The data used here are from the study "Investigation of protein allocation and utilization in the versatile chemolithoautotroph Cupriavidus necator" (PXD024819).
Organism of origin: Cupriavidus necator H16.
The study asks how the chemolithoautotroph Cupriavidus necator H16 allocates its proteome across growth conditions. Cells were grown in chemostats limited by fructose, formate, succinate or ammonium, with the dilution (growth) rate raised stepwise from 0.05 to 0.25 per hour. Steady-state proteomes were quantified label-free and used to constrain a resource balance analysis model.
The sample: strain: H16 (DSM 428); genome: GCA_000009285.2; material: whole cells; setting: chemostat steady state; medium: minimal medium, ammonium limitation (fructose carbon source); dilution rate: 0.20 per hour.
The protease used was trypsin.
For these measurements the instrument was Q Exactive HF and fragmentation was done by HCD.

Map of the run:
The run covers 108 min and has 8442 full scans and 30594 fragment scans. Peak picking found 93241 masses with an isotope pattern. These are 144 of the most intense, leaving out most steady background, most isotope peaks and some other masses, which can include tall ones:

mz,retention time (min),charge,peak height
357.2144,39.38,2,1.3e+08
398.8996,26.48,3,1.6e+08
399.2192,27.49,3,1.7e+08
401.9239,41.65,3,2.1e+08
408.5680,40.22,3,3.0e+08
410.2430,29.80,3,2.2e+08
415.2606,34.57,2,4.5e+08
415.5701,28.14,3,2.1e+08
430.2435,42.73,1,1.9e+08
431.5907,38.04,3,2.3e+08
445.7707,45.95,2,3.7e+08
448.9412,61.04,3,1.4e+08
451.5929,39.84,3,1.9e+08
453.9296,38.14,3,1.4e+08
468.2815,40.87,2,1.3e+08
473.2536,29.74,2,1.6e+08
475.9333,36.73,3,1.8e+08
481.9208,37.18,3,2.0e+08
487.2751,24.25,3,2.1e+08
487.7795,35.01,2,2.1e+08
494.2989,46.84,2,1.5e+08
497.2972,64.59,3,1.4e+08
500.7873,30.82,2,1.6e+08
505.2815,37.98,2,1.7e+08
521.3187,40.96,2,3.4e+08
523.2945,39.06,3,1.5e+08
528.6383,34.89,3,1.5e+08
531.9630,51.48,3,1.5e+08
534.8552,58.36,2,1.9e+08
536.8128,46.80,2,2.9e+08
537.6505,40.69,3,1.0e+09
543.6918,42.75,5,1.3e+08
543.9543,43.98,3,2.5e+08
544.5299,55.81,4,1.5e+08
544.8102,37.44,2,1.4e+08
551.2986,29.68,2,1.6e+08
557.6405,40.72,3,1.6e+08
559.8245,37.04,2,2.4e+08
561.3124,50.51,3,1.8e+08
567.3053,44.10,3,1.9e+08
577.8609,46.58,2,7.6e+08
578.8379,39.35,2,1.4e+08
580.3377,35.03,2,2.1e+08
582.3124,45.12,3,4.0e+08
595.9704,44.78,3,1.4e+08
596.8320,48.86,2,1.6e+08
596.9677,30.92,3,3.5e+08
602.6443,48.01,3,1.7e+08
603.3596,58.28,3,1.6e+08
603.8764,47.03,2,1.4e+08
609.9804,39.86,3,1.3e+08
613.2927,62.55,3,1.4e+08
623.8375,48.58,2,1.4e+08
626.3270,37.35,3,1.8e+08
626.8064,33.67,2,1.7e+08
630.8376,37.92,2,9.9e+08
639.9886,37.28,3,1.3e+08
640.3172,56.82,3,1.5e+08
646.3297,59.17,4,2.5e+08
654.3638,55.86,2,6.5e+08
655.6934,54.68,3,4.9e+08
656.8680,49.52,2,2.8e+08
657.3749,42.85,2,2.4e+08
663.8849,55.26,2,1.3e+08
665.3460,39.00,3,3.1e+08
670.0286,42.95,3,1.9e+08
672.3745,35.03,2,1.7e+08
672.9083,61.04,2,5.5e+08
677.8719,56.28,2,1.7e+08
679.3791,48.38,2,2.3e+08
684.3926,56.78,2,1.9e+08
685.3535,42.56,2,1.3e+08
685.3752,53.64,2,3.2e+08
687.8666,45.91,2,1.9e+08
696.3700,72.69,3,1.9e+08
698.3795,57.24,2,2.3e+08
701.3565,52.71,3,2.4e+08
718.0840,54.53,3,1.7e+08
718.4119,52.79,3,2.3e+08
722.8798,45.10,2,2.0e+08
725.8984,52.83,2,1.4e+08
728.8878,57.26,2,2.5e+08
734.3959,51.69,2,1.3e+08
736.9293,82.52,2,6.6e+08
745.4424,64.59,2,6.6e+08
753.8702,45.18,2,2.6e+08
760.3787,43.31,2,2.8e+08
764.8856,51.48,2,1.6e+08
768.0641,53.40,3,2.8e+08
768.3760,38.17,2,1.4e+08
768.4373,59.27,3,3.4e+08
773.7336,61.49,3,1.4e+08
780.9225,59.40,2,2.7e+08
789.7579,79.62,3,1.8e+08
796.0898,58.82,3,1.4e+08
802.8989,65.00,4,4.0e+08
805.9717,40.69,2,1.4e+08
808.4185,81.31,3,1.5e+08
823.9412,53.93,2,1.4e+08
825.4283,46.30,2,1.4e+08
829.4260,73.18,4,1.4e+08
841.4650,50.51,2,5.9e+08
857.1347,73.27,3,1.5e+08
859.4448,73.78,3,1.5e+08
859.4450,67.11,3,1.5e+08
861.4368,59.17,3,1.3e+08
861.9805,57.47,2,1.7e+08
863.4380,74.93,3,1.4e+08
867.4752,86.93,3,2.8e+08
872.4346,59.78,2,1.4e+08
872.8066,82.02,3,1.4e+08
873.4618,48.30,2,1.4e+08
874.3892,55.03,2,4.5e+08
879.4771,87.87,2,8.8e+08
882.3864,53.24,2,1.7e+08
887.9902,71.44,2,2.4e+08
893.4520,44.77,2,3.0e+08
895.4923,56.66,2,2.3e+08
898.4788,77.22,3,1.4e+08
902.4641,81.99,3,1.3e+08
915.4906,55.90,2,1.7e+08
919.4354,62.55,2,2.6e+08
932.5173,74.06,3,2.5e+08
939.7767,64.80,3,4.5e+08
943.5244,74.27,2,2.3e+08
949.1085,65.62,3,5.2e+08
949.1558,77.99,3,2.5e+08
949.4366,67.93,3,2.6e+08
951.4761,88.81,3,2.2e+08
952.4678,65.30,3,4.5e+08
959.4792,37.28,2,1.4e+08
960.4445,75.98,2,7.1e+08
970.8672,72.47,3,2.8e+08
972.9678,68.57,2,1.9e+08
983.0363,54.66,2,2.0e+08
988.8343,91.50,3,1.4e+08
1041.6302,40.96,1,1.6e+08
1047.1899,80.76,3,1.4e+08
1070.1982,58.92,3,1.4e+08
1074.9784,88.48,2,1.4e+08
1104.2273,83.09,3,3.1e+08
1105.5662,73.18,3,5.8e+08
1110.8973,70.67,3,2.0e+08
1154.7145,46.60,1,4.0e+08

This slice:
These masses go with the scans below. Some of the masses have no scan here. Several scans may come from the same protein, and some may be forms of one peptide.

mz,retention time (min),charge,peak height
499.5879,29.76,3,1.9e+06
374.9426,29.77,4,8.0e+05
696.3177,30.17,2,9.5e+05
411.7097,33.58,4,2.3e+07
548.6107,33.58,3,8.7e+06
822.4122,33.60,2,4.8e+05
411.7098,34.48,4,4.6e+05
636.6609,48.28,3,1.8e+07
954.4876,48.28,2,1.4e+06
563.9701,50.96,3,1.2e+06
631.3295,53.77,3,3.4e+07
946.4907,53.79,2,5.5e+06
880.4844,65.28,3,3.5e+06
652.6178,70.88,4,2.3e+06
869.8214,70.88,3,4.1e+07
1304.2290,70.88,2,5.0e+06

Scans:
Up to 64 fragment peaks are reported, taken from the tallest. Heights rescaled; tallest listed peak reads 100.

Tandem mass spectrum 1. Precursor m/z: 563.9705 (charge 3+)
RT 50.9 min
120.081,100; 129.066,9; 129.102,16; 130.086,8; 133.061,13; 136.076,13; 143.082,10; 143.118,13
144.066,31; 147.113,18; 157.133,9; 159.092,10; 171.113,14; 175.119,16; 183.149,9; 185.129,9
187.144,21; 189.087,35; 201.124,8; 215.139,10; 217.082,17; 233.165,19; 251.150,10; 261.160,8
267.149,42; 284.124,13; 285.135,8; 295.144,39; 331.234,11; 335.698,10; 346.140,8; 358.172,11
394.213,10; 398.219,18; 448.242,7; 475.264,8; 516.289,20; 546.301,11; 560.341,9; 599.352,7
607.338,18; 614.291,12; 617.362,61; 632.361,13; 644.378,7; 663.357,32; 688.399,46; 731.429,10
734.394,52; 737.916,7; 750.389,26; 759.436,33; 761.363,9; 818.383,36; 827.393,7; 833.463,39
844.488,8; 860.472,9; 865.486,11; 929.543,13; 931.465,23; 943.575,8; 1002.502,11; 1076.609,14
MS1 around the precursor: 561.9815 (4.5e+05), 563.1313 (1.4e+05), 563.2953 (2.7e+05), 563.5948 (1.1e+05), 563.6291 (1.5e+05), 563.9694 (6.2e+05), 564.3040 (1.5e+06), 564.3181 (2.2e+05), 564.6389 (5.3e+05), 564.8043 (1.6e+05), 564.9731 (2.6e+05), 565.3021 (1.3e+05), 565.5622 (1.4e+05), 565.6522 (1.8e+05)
Suggested sequence: DTFIHFGIAAGTQALK
Match probability: 0.99
Source protein: 3-oxoacyl-[acyl-carrier-protein] synthase 2 (fabF, Q0K8M3)
Matched peaks: 120.081 -> immonium F | 129.066 -> int AG | 129.102 -> y1-H2O+ | 130.086 -> y1-NH3+ | 143.082 -> int AA | 143.118 -> int GI-CO | 147.113 -> y1+ | 157.133 -> int IA-CO | 171.113 -> int GI | 185.129 -> int IA | 189.087 -> a2+ | 217.082 -> b2+ | 233.165 -> int FI-CO | 251.150 -> int IH | 261.160 -> int FI | 285.135 -> int HF | 331.234 -> y3+ | 335.698 -> y7-H2O++ | 346.140 -> b3-H2O+ | 358.172 -> int AGTQ | 398.219 -> int FIH | 560.341 -> y5+ | 599.352 -> y6-H2O+ | 607.338 -> y12++ | 614.291 -> b5+ | 617.362 -> y6+ | 688.399 -> y7+ | 759.436 -> y8+ | 761.363 -> b6+ | 818.383 -> b7+ | 929.543 -> y10+ | 931.465 -> b8+ | 1002.502 -> b9+ | 1076.609 -> y11+

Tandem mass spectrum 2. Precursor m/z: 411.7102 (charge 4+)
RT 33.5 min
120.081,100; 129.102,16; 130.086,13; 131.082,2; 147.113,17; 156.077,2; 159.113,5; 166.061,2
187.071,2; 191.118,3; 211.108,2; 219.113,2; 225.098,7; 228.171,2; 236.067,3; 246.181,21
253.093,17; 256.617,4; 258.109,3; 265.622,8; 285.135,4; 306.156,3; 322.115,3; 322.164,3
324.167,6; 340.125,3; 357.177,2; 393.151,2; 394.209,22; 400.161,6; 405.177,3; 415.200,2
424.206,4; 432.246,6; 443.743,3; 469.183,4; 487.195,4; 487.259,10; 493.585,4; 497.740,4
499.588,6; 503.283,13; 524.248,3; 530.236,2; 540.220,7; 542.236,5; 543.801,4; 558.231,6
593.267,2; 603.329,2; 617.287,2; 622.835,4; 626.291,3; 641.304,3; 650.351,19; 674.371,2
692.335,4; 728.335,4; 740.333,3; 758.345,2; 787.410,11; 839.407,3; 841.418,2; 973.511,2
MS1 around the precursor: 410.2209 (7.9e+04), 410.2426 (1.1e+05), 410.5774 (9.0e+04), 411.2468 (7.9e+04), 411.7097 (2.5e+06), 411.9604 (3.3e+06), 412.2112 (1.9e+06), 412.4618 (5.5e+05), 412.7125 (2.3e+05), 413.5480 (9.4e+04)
Suggested sequence: FDHSALSVHFAGEVK
Match probability: 0.99
Source protein: 3-oxoacyl-[acyl-carrier-protein] synthase 2 (fabF, Q0K8M3)
Matched peaks: 120.081 -> immonium F | 129.102 -> y1-H2O+ | 130.086 -> y1-NH3+ | 147.113 -> y1+ | 187.071 -> int GE | 191.118 -> int FA-CO | 219.113 -> int FA | 225.098 -> int HS | 228.171 -> y2-H2O+ | 246.181 -> y2+ | 253.093 -> int DH | 258.109 -> int AGE | 285.135 -> int HF | 306.156 -> int SVH-H2O | 322.115 -> int DHS-H2O | 324.167 -> int SVH | 340.125 -> int DHS | 357.177 -> int AGEV | 394.209 -> y7++ | 400.161 -> b3+ | 405.177 -> int FAGE | 432.246 -> y4+ | 443.743 -> y8++ | 469.183 -> b4-H2O+ | 487.195 -> b4+ | 487.259 -> y9++ | 497.740 -> b9++ | 499.588 -> y14+++ | 503.283 -> y5+ | 530.236 -> a5+ | 540.220 -> b5-H2O+ | 543.801 -> y10++ | 558.231 -> b5+ | 622.835 -> y12++ | 650.351 -> y6+ | 740.333 -> b7-H2O+ | 758.345 -> b7+ | 787.410 -> y7+ | 839.407 -> b8-H2O+ | 973.511 -> y9+

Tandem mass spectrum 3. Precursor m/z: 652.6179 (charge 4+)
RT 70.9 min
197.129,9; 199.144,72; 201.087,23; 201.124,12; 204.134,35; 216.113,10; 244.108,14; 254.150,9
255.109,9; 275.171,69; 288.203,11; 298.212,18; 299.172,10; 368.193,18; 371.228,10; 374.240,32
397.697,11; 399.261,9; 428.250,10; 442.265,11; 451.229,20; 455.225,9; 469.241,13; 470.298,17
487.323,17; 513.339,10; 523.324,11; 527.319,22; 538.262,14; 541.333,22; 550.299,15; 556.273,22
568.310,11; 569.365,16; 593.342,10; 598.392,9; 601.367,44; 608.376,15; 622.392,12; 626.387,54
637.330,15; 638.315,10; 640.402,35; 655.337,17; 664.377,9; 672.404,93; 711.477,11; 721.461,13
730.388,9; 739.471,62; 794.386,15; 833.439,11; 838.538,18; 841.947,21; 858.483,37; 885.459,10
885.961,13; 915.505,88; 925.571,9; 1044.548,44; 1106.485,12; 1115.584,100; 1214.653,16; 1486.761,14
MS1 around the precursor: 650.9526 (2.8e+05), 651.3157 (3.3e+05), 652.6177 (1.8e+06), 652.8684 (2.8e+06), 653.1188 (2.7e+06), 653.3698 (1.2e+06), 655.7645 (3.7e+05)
Suggested sequence: VVVTGLGLVSPVGNTVAEGWANLVAGK
Match probability: 0.99
Source protein: 3-oxoacyl-[acyl-carrier-protein] synthase 2 (fabF, Q0K8M3)
Matched peaks: 197.129 -> int PV | 199.144 -> b2+ | 201.087 -> int AE | 201.124 -> int VT | 204.134 -> y2+ | 216.113 -> int GW-CO | 244.108 -> int GW | 254.150 -> int PVG | 275.171 -> y3+ | 298.212 -> b3+ | 299.172 -> int ANL | 368.193 -> int PVGN | 371.228 -> int VTGL | 374.240 -> y4+ | 399.261 -> b4+ | 469.241 -> int PVGNT | 470.298 -> y5-NH3+ | 487.323 -> y5+ | 568.310 -> int PVGNTV | 569.365 -> b6+ | 598.392 -> a7+ | 601.367 -> y6+ | 608.376 -> b7-H2O+ | 626.387 -> b7+ | 672.404 -> y7+ | 711.477 -> a8+ | 721.461 -> b8-H2O+ | 739.471 -> b8+ | 833.439 -> y17-NH3++ | 838.538 -> b9+ | 841.947 -> y17++ | 858.483 -> y8+ | 885.459 -> y18++ | 885.961 -> y18++ M+1 | 915.505 -> y9+ | 925.571 -> b10+ | 1044.548 -> y10+ | 1115.584 -> y11+ | 1214.653 -> y12+ | 1486.761 -> y15+

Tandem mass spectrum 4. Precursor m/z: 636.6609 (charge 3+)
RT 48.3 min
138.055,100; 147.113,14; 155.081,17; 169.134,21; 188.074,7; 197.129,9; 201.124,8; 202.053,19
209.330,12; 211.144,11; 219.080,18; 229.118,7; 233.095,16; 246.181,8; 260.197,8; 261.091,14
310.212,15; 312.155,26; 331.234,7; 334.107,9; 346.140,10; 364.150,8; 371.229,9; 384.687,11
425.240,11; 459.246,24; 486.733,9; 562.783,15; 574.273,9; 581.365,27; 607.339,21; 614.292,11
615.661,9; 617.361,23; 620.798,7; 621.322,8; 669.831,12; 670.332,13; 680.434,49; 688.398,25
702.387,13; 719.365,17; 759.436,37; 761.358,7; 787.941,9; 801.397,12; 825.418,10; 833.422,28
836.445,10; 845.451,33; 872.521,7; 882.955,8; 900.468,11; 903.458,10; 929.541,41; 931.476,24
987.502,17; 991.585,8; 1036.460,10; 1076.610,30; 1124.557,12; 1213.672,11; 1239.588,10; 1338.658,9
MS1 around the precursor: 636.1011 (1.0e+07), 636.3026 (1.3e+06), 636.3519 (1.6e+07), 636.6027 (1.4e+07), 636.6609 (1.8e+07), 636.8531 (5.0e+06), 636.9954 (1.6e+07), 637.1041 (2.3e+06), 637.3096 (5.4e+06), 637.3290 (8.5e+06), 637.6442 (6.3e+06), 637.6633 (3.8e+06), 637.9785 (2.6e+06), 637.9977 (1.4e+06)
Compared with scan 1, the neutral mass is about 218.07 Da heavier. Recurring here: that scan's y1+, y3+, y6+, y7+, y8+, y10+, y11+ and y12++. Moved by the same mass: that scan's b7+ to 1036.460 (b9+ here).
Suggested sequence: AM[+15.9949]DTFIHFGIAAGTQALK
Match probability: 0.99
Source protein: 3-oxoacyl-[acyl-carrier-protein] synthase 2 (fabF, Q0K8M3)
Matched peaks: 147.113 -> y1+ | 155.081 -> b2-CH4SO+ | 219.080 -> b2+ | 260.197 -> y2+ | 331.234 -> y3+ | 334.107 -> b3+ | 346.140 -> int DTF-H2O | 364.150 -> int DTF | 607.339 -> y12++ | 617.361 -> y6+ | 688.398 -> y7+ | 759.436 -> y8+ | 787.941 -> y15++ | 836.445 -> y16-H2O++ | 845.451 -> y16++ | 872.521 -> y9+ | 929.541 -> y10+ | 1036.460 -> b9+ | 1076.610 -> y11+ | 1213.672 -> y12+
Looks chimeric with: KIEPLVPVDLVVDHSVQVDHFR [z=4] - 371.229 -> b3+ | 459.246 -> y3+ | 574.273 -> y4+ | 581.365 -> b5+ | 680.434 -> b6+ | 801.397 -> y6+ | 900.468 -> y7+ | 987.502 -> y8+ | 991.585 -> b9+ | 1124.557 -> y9+ | 1239.588 -> y10+ | 1338.658 -> y11+

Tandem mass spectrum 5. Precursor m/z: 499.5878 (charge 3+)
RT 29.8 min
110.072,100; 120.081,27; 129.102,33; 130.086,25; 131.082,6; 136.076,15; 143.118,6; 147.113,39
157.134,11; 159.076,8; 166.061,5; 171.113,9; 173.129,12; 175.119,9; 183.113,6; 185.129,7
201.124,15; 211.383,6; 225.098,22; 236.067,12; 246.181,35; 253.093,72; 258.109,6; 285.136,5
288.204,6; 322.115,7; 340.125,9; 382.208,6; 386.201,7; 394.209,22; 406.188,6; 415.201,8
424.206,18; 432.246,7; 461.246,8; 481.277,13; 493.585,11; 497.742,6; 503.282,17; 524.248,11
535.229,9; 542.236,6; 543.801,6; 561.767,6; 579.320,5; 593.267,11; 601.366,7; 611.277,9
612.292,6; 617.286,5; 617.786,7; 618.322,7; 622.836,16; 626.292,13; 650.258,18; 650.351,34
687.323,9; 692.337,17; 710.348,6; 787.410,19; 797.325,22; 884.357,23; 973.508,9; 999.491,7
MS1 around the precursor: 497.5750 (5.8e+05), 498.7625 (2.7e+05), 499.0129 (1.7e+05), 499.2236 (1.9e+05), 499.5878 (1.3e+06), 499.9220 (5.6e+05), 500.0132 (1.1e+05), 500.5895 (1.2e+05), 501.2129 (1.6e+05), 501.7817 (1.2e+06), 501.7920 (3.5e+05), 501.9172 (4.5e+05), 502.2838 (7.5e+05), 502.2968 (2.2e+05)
Against scan 2, the neutral mass is about 147.07 Da lighter. The peaks in common include that scan's y4+, y5+, y6+, y7+, y7++, y9+, y10++ and y12++. Shifted by that mass, divided by the ion's charge: scan 2's b3+ to 253.093 (b2+ here), b4+ to 340.125 (b3+ here), b7+ to 611.277 (b6+ here), b9++ to 424.206 (b8++ here).
Suggested sequence: DHSALSVHFAGEVK
Match probability: 0.99
Source protein: 3-oxoacyl-[acyl-carrier-protein] synthase 2 (fabF, Q0K8M3)
Matched peaks: 110.072 -> immonium H | 120.081 -> immonium F | 129.102 -> y1-H2O+ | 130.086 -> y1-NH3+ | 131.082 -> int SA-CO | 147.113 -> y1+ | 157.134 -> int AL-CO | 159.076 -> int SA | 173.129 -> int LS-CO | 183.113 -> int LS-H2O | 185.129 -> int AL | 201.124 -> int LS | 225.098 -> a2+ | 246.181 -> y2+ | 253.093 -> b2+ | 258.109 -> int AGE | 285.136 -> int HF | 322.115 -> b3-H2O+ | 340.125 -> b3+ | 394.209 -> y7++ | 415.201 -> b8-H2O++ | 424.206 -> b8++ | 432.246 -> y4+ | 461.246 -> y13+++ | 493.585 -> prec-H2O+++ | 497.742 -> b9++ | 503.282 -> y5+ | 524.248 -> b5+ | 543.801 -> y10++ | 561.767 -> b11++ | 579.320 -> y11++ | 593.267 -> b6-H2O+ | 611.277 -> b6+ | 617.286 -> b12-H2O++ | 617.786 -> b12-H2O++ M+1 | 622.836 -> y12++ | 626.292 -> b12++ | 650.351 -> y6+ | 692.337 -> b7-H2O+ | 710.348 -> b7+ | 787.410 -> y7+ | 973.508 -> y9+

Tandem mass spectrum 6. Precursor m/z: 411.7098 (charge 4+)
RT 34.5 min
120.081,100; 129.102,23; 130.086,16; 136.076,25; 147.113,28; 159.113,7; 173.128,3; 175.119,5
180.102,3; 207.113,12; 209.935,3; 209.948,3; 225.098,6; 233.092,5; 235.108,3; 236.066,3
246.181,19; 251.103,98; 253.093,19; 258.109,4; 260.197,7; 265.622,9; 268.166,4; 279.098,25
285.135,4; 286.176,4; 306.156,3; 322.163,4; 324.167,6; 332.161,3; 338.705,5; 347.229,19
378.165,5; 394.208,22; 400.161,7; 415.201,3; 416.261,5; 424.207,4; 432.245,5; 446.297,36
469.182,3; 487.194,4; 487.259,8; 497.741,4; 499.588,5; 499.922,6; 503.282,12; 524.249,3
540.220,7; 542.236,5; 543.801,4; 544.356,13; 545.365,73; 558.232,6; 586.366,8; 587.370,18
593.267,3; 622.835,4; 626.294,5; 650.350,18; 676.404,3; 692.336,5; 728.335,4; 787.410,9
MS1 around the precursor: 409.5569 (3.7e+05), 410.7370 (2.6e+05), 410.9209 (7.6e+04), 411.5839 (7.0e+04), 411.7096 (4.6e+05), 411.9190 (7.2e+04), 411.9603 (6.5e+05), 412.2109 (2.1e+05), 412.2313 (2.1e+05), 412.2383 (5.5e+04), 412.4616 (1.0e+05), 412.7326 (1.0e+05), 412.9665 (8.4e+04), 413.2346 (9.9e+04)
Same precursor as scan 2. Recurring here: that scan's y5+, y6+, y7+, y7++, y9++, y10++, y12++ and y14+++.
Suggested sequence: FDHSALSVHFAGEVK
Match probability: 0.99
Source protein: 3-oxoacyl-[acyl-carrier-protein] synthase 2 (fabF, Q0K8M3)
Matched peaks: 120.081 -> immonium F | 129.102 -> y1-H2O+ | 130.086 -> y1-NH3+ | 147.113 -> y1+ | 235.108 -> a2+ | 246.181 -> y2+ | 258.109 -> int AGE | 306.156 -> int SVH-H2O | 324.167 -> int SVH | 332.161 -> b9+++ | 394.208 -> y7++ | 400.161 -> b3+ | 432.245 -> y4+ | 469.182 -> b4-H2O+ | 487.194 -> b4+ | 487.259 -> y9++ | 497.741 -> b9++ | 499.588 -> y14+++ | 499.922 -> y14+++ M+1 | 503.282 -> y5+ | 540.220 -> b5-H2O+ | 543.801 -> y10++ | 558.232 -> b5+ | 622.835 -> y12++ | 626.294 -> b12-H2O++ | 650.350 -> y6+ | 787.410 -> y7+

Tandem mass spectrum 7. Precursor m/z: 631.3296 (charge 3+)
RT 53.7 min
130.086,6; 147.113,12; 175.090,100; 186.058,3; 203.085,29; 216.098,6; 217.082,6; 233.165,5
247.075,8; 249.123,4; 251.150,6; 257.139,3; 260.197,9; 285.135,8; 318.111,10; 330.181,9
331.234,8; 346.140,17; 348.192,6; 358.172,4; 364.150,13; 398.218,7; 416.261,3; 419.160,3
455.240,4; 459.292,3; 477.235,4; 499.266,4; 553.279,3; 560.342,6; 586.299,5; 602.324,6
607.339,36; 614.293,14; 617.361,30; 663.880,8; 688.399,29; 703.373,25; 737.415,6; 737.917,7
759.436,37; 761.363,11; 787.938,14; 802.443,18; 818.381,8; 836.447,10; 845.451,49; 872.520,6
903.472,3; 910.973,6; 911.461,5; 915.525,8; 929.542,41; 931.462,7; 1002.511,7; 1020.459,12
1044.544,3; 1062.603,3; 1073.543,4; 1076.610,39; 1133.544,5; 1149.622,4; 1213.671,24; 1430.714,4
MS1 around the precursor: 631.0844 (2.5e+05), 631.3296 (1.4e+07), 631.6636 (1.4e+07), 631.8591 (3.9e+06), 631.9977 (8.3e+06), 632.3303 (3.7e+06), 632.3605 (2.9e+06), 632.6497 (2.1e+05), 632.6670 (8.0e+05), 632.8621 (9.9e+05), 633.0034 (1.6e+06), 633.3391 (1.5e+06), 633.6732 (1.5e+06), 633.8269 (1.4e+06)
Against scan 4, the neutral mass is about 15.99 Da lighter. The peaks in common include that scan's y8+, y9+, y10+, y11+, y12+, y12++, y15++ and y16++. Moved by the same mass: that scan's b2+ to 203.085, b3+ to 318.111, b9+ to 1020.459.
Suggested sequence: AMDTFIHFGIAAGTQALK
Match probability: 0.99
Source protein: 3-oxoacyl-[acyl-carrier-protein] synthase 2 (fabF, Q0K8M3)
Matched peaks: 130.086 -> y1-NH3+ | 147.113 -> y1+ | 175.090 -> a2+ | 203.085 -> b2+ | 217.082 -> int DT | 247.075 -> int MD | 249.123 -> int TF | 251.150 -> int IH | 257.139 -> int HF-CO | 260.197 -> y2+ | 285.135 -> int HF | 318.111 -> b3+ | 331.234 -> y3+ | 346.140 -> int DTF-H2O | 358.172 -> int AGTQ | 364.150 -> int DTF | 398.218 -> int FIH | 419.160 -> b4+ | 455.240 -> int IHFG | 459.292 -> y4+ | 477.235 -> int DTFI | 499.266 -> int TFIH | 560.342 -> y5+ | 607.339 -> y12++ | 617.361 -> y6+ | 663.880 -> y13++ | 688.399 -> y7+ | 737.415 -> y14++ | 737.917 -> y14++ M+1 | 759.436 -> y8+ | 787.938 -> y15++ | 836.447 -> y16-H2O++ | 845.451 -> y16++ | 872.520 -> y9+ | 910.973 -> y17++ | 929.542 -> y10+ | 1020.459 -> b9+ | 1076.610 -> y11+ | 1133.544 -> b10+ | 1213.671 -> y12+
Looks chimeric with: ISFLVTADALGR [z=2] - 348.192 -> b3+ | 416.261 -> y4+ | 602.324 -> y6+ | 703.373 -> y7+ | 802.443 -> y8+ | 915.525 -> y9+ | 1149.622 -> y11+

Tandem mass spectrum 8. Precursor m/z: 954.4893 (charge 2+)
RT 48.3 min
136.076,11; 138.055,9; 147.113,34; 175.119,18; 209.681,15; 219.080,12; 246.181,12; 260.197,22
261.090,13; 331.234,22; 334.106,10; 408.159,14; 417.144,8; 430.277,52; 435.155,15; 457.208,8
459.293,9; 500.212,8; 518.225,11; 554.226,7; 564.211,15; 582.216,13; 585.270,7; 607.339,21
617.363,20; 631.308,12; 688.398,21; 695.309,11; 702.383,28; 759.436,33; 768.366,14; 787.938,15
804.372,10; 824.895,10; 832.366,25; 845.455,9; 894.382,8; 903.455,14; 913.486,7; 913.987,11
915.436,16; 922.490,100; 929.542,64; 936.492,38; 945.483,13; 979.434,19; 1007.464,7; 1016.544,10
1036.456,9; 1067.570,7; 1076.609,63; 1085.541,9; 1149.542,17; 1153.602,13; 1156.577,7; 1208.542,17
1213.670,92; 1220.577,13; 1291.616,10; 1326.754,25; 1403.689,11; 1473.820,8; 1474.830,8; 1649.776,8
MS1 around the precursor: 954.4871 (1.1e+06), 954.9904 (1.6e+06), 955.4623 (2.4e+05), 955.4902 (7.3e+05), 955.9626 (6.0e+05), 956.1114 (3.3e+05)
The same neutral mass as scan 4, at another charge and at about the same time. Shared peaks include that scan's y7+, y8+, y10+, y11+, y12+, y12++, y15++ and y16++.
Suggested sequence: AM[+15.9949]DTFIHFGIAAGTQALK
Match probability: 0.99
Source protein: 3-oxoacyl-[acyl-carrier-protein] synthase 2 (fabF, Q0K8M3)
Matched peaks: 147.113 -> y1+ | 219.080 -> b2+ | 260.197 -> y2+ | 331.234 -> y3+ | 334.106 -> b3+ | 417.144 -> b4-H2O+ | 435.155 -> b4+ | 459.293 -> y4+ | 518.225 -> b5-CH4SO+ | 564.211 -> b5-H2O+ | 607.339 -> y12++ | 617.363 -> y6+ | 631.308 -> b6-CH4SO+ | 688.398 -> y7+ | 695.309 -> b6+ | 759.436 -> y8+ | 768.366 -> b7-CH4SO+ | 787.938 -> y15++ | 804.372 -> a7+ | 824.895 -> b16++ | 832.366 -> b7+ | 845.455 -> y16++ | 915.436 -> b8-CH4SO+ | 922.490 -> prec-CH4SO++ | 929.542 -> y10+ | 945.483 -> prec-H2O++ | 979.434 -> b8+ | 1036.456 -> b9+ | 1076.609 -> y11+ | 1085.541 -> b10-CH4SO+ | 1149.542 -> b10+ | 1156.577 -> b11-CH4SO+ | 1213.670 -> y12+ | 1220.577 -> b11+ | 1291.616 -> b12+ | 1326.754 -> y13+ | 1473.820 -> y14+ | 1474.830 -> y14+ M+1

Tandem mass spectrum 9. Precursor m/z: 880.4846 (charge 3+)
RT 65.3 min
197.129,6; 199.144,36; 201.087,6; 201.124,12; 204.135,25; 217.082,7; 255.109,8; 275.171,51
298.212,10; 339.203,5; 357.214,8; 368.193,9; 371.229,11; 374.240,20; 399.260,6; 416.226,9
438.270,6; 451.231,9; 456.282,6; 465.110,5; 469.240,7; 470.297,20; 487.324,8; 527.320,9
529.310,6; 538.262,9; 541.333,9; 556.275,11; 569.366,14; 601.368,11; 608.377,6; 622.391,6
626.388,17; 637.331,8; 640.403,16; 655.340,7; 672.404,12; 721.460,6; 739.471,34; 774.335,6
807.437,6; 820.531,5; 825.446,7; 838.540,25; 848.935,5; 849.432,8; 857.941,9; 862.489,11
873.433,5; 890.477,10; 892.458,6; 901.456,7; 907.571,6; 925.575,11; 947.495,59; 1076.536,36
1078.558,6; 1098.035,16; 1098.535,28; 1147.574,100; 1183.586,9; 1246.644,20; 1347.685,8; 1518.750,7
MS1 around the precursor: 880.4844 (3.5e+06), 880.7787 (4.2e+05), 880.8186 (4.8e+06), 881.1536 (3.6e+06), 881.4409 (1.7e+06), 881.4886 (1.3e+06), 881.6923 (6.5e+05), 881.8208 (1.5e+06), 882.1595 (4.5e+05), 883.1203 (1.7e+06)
Relative to scan 3, the neutral mass is about 31.99 Da heavier. Shared peaks include that scan's b9+, b10+, y2+, y3+, y4+, y5+, y6+ and y7+. Moved by the same mass: scan 3's y8+ to 890.477, y9+ to 947.495, y10+ to 1076.536, y11+ to 1147.574, y12+ to 1246.644.
Suggested sequence: VVVTGLGLVSPVGNTVAEGW[+31.9898]ANLVAGK
Match probability: 0.90
Source protein: 3-oxoacyl-[acyl-carrier-protein] synthase 2 (fabF, Q0K8M3)
Matched peaks: 197.129 -> int PV | 199.144 -> b2+ | 201.087 -> int AE | 201.124 -> int VT | 204.135 -> y2+ | 275.171 -> y3+ | 298.212 -> b3+ | 357.214 -> y4-NH3+ | 368.193 -> int PVGN | 371.229 -> int VTGL | 374.240 -> y4+ | 399.260 -> b4+ | 438.270 -> b5-H2O+ | 456.282 -> b5+ | 469.240 -> int PVGNT | 470.297 -> y5-NH3+ | 487.324 -> y5+ | 569.366 -> b6+ | 601.368 -> y6+ | 608.377 -> b7-H2O+ | 626.388 -> b7+ | 672.404 -> y7+ | 721.460 -> b8-H2O+ | 739.471 -> b8+ | 820.531 -> b9-H2O+ | 838.540 -> b9+ | 848.935 -> y17-H2O++ | 849.432 -> y17-NH3++ | 857.941 -> y17++ | 890.477 -> y8+ | 892.458 -> y18-H2O++ | 901.456 -> y18++ | 925.575 -> b10+ | 947.495 -> y9+ | 1076.536 -> y10+ | 1147.574 -> y11+ | 1246.644 -> y12+ | 1347.685 -> y13+ | 1518.750 -> y15+

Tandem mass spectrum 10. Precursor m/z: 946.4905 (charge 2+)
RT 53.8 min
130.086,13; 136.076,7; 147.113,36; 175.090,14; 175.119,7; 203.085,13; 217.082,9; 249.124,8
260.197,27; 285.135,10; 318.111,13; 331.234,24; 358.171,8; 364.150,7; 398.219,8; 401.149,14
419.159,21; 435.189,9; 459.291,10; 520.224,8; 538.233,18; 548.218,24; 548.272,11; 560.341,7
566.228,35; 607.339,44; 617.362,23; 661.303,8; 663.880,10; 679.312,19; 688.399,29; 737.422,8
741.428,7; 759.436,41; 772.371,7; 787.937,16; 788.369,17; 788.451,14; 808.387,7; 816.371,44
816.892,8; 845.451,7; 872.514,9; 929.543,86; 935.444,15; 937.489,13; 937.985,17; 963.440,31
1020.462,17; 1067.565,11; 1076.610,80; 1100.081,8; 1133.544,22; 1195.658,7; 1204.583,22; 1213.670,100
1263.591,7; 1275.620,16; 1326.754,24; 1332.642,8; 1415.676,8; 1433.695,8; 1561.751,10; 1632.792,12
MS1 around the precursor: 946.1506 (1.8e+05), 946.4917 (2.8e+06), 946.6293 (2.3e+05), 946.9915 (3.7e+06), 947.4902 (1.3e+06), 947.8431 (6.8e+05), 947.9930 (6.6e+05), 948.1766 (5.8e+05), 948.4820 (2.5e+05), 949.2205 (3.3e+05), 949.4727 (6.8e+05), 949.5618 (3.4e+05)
Same neutral mass as scan 7, at another charge and at about the same time. Recurring here: scan 7's y9+, y10+, y11+, y12+, y12++, y13++, y15++ and y16++.
Suggested sequence: AMDTFIHFGIAAGTQALK
Match probability: 0.99
Source protein: 3-oxoacyl-[acyl-carrier-protein] synthase 2 (fabF, Q0K8M3)
Matched peaks: 130.086 -> y1-NH3+ | 147.113 -> y1+ | 175.090 -> a2+ | 203.085 -> b2+ | 217.082 -> int DT | 249.124 -> int TF | 260.197 -> y2+ | 285.135 -> int HF | 318.111 -> b3+ | 331.234 -> y3+ | 358.171 -> int AGTQ | 364.150 -> int DTF | 398.219 -> int FIH | 401.149 -> b4-H2O+ | 419.159 -> b4+ | 459.291 -> y4+ | 538.233 -> a5+ | 548.218 -> b5-H2O+ | 560.341 -> y5+ | 566.228 -> b5+ | 607.339 -> y12++ | 617.362 -> y6+ | 661.303 -> b6-H2O+ | 663.880 -> y13++ | 679.312 -> b6+ | 688.399 -> y7+ | 741.428 -> y8-H2O+ | 759.436 -> y8+ | 772.371 -> b15-H2O++ | 787.937 -> y15++ | 808.387 -> b16-NH3++ | 816.371 -> b7+ | 816.892 -> b16++ | 845.451 -> y16++ | 872.514 -> y9+ | 929.543 -> y10+ | 935.444 -> a8+ | 937.489 -> prec-H2O++ | 937.985 -> prec-NH3++ | 963.440 -> b8+ | 1020.462 -> b9+ | 1076.610 -> y11+ | 1133.544 -> b10+ | 1195.658 -> y12-H2O+ | 1204.583 -> b11+ | 1213.670 -> y12+ | 1275.620 -> b12+ | 1326.754 -> y13+ | 1332.642 -> b13+ | 1415.676 -> b14-H2O+ | 1433.695 -> b14+ | 1561.751 -> b15+ | 1632.792 -> b16+

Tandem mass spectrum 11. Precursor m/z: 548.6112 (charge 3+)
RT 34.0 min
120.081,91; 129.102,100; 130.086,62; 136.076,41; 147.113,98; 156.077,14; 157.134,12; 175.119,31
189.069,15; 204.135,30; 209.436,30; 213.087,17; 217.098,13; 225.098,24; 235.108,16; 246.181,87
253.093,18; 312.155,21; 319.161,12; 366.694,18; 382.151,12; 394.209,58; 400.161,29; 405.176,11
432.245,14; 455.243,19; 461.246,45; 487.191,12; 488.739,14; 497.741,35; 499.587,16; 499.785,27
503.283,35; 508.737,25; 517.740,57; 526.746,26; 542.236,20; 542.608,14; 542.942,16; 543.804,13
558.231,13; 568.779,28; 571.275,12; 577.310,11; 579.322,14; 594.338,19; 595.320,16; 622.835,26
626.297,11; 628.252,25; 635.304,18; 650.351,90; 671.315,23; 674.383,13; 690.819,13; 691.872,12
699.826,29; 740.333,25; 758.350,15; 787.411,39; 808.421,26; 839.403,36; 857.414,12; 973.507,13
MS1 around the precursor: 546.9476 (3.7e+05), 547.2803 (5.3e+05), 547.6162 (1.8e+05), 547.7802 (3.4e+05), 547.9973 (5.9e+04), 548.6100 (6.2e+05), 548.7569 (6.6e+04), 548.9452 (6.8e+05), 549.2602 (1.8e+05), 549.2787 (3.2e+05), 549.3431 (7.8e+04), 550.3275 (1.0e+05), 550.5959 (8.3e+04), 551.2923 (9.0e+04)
Same neutral mass as scan 2, at another charge and at about the same time. Shared peaks include scan 2's y5+, y6+, y7+, y7++, y9+, y10++, y12++ and y14+++.
Suggested sequence: FDHSALSVHFAGEVK
Match probability: 0.99
Source protein: 3-oxoacyl-[acyl-carrier-protein] synthase 2 (fabF, Q0K8M3)
Matched peaks: 120.081 -> immonium F | 129.102 -> y1-H2O+ | 130.086 -> y1-NH3+ | 147.113 -> y1+ | 225.098 -> int HS | 235.108 -> a2+ | 246.181 -> y2+ | 253.093 -> int DH | 382.151 -> b3-H2O+ | 394.209 -> y7++ | 400.161 -> b3+ | 405.176 -> int FAGE | 432.245 -> y4+ | 455.243 -> int VHFA | 461.246 -> y13+++ | 487.191 -> b4+ | 488.739 -> b9-H2O++ | 497.741 -> b9++ | 499.587 -> y14+++ | 503.283 -> y5+ | 542.608 -> prec-H2O+++ | 542.942 -> prec-H2O+++ M+1 | 543.804 -> y10++ | 558.231 -> b5+ | 571.275 -> b10++ | 579.322 -> y11++ | 622.835 -> y12++ | 626.297 -> b12-H2O++ | 635.304 -> b12++ | 650.351 -> y6+ | 671.315 -> b6+ | 690.819 -> b13-H2O++ | 699.826 -> b13++ | 740.333 -> b7-H2O+ | 758.350 -> b7+ | 787.411 -> y7+ | 839.403 -> b8-H2O+ | 857.414 -> b8+ | 973.507 -> y9+

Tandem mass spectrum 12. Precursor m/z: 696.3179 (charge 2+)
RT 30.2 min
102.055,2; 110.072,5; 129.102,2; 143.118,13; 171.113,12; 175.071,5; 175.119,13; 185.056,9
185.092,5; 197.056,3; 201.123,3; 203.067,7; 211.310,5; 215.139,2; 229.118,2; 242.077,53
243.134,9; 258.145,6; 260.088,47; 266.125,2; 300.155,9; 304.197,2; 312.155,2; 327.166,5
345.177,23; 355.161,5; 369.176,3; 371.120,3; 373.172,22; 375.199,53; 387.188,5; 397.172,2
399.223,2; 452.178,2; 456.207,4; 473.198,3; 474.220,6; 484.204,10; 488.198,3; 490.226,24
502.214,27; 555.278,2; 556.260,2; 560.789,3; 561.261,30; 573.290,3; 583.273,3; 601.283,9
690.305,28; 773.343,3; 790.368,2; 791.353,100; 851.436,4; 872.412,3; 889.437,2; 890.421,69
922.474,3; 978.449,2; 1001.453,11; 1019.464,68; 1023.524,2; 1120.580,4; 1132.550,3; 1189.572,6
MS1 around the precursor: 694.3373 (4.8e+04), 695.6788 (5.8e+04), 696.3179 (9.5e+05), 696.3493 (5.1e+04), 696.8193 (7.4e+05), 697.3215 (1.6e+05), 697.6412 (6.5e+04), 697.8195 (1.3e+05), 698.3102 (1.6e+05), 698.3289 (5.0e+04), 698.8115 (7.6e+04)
Suggested sequence: DSGLEVTEAN[+0.9840]AER
Match probability: 0.99
Source protein: 3-oxoacyl-[acyl-carrier-protein] synthase 2 (fabF, Q0K8M3)
Matched peaks: 102.055 -> immonium E | 143.118 -> int GL-CO | 171.113 -> int GL | 175.071 -> a2+ | 175.119 -> y1+ | 185.056 -> b2-H2O+ | 201.123 -> int VT | 203.067 -> b2+ | 215.139 -> int LE-CO | 229.118 -> int EV | 242.077 -> b3-H2O+ | 243.134 -> int LE | 258.145 -> int SGL | 260.088 -> b3+ | 300.155 -> int GLE | 345.177 -> a4+ | 355.161 -> b4-H2O+ | 373.172 -> b4+ | 375.199 -> y3+ | 387.188 -> int SGLE | 399.223 -> int GLEV | 473.198 -> y4-NH3+ | 474.220 -> a5+ | 484.204 -> b5-H2O+ | 490.226 -> y4+ | 502.214 -> b5+ | 561.261 -> y5+ | 573.290 -> a6+ | 583.273 -> b6-H2O+ | 601.283 -> b6+ | 690.305 -> y6+ | 773.343 -> y7-H2O+ | 791.353 -> y7+ | 872.412 -> y8-H2O+ | 890.421 -> y8+ | 1001.453 -> y9-H2O+ | 1019.464 -> y9+ | 1132.550 -> y10+ | 1189.572 -> y11+

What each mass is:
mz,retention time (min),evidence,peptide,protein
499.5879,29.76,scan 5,DHSALSVHFAGEVK,fabF
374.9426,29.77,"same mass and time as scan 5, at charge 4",DHSALSVHFAGEVK,fabF
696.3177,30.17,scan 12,DSGLEVTEAN[+0.9840]AER,fabF
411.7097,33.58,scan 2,FDHSALSVHFAGEVK,fabF
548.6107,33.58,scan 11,FDHSALSVHFAGEVK,fabF
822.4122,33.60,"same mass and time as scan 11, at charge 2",FDHSALSVHFAGEVK,fabF
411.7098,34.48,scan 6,FDHSALSVHFAGEVK,fabF
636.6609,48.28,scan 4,AM[+15.9949]DTFIHFGIAAGTQALK,fabF
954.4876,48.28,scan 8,AM[+15.9949]DTFIHFGIAAGTQALK,fabF
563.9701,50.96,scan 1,DTFIHFGIAAGTQALK,fabF
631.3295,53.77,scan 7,AMDTFIHFGIAAGTQALK,fabF
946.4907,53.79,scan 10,AMDTFIHFGIAAGTQALK,fabF
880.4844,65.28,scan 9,VVVTGLGLVSPVGNTVAEGW[+31.9898]ANLVAGK,fabF
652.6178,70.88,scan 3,VVVTGLGLVSPVGNTVAEGWANLVAGK,fabF
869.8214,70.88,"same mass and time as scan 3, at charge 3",VVVTGLGLVSPVGNTVAEGWANLVAGK,fabF
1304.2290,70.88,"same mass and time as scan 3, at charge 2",VVVTGLGLVSPVGNTVAEGWANLVAGK,fabF

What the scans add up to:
- Scans 1, 2, 3, 4, 5, 6, 7, 8, 9, 10, 11 and 12: 6 peptides of 3-oxoacyl-[acyl-carrier-protein] synthase 2 (fabF, Q0K8M3). These scans cover residues 6-32, 41-55 and 70-100 of its 410 residues.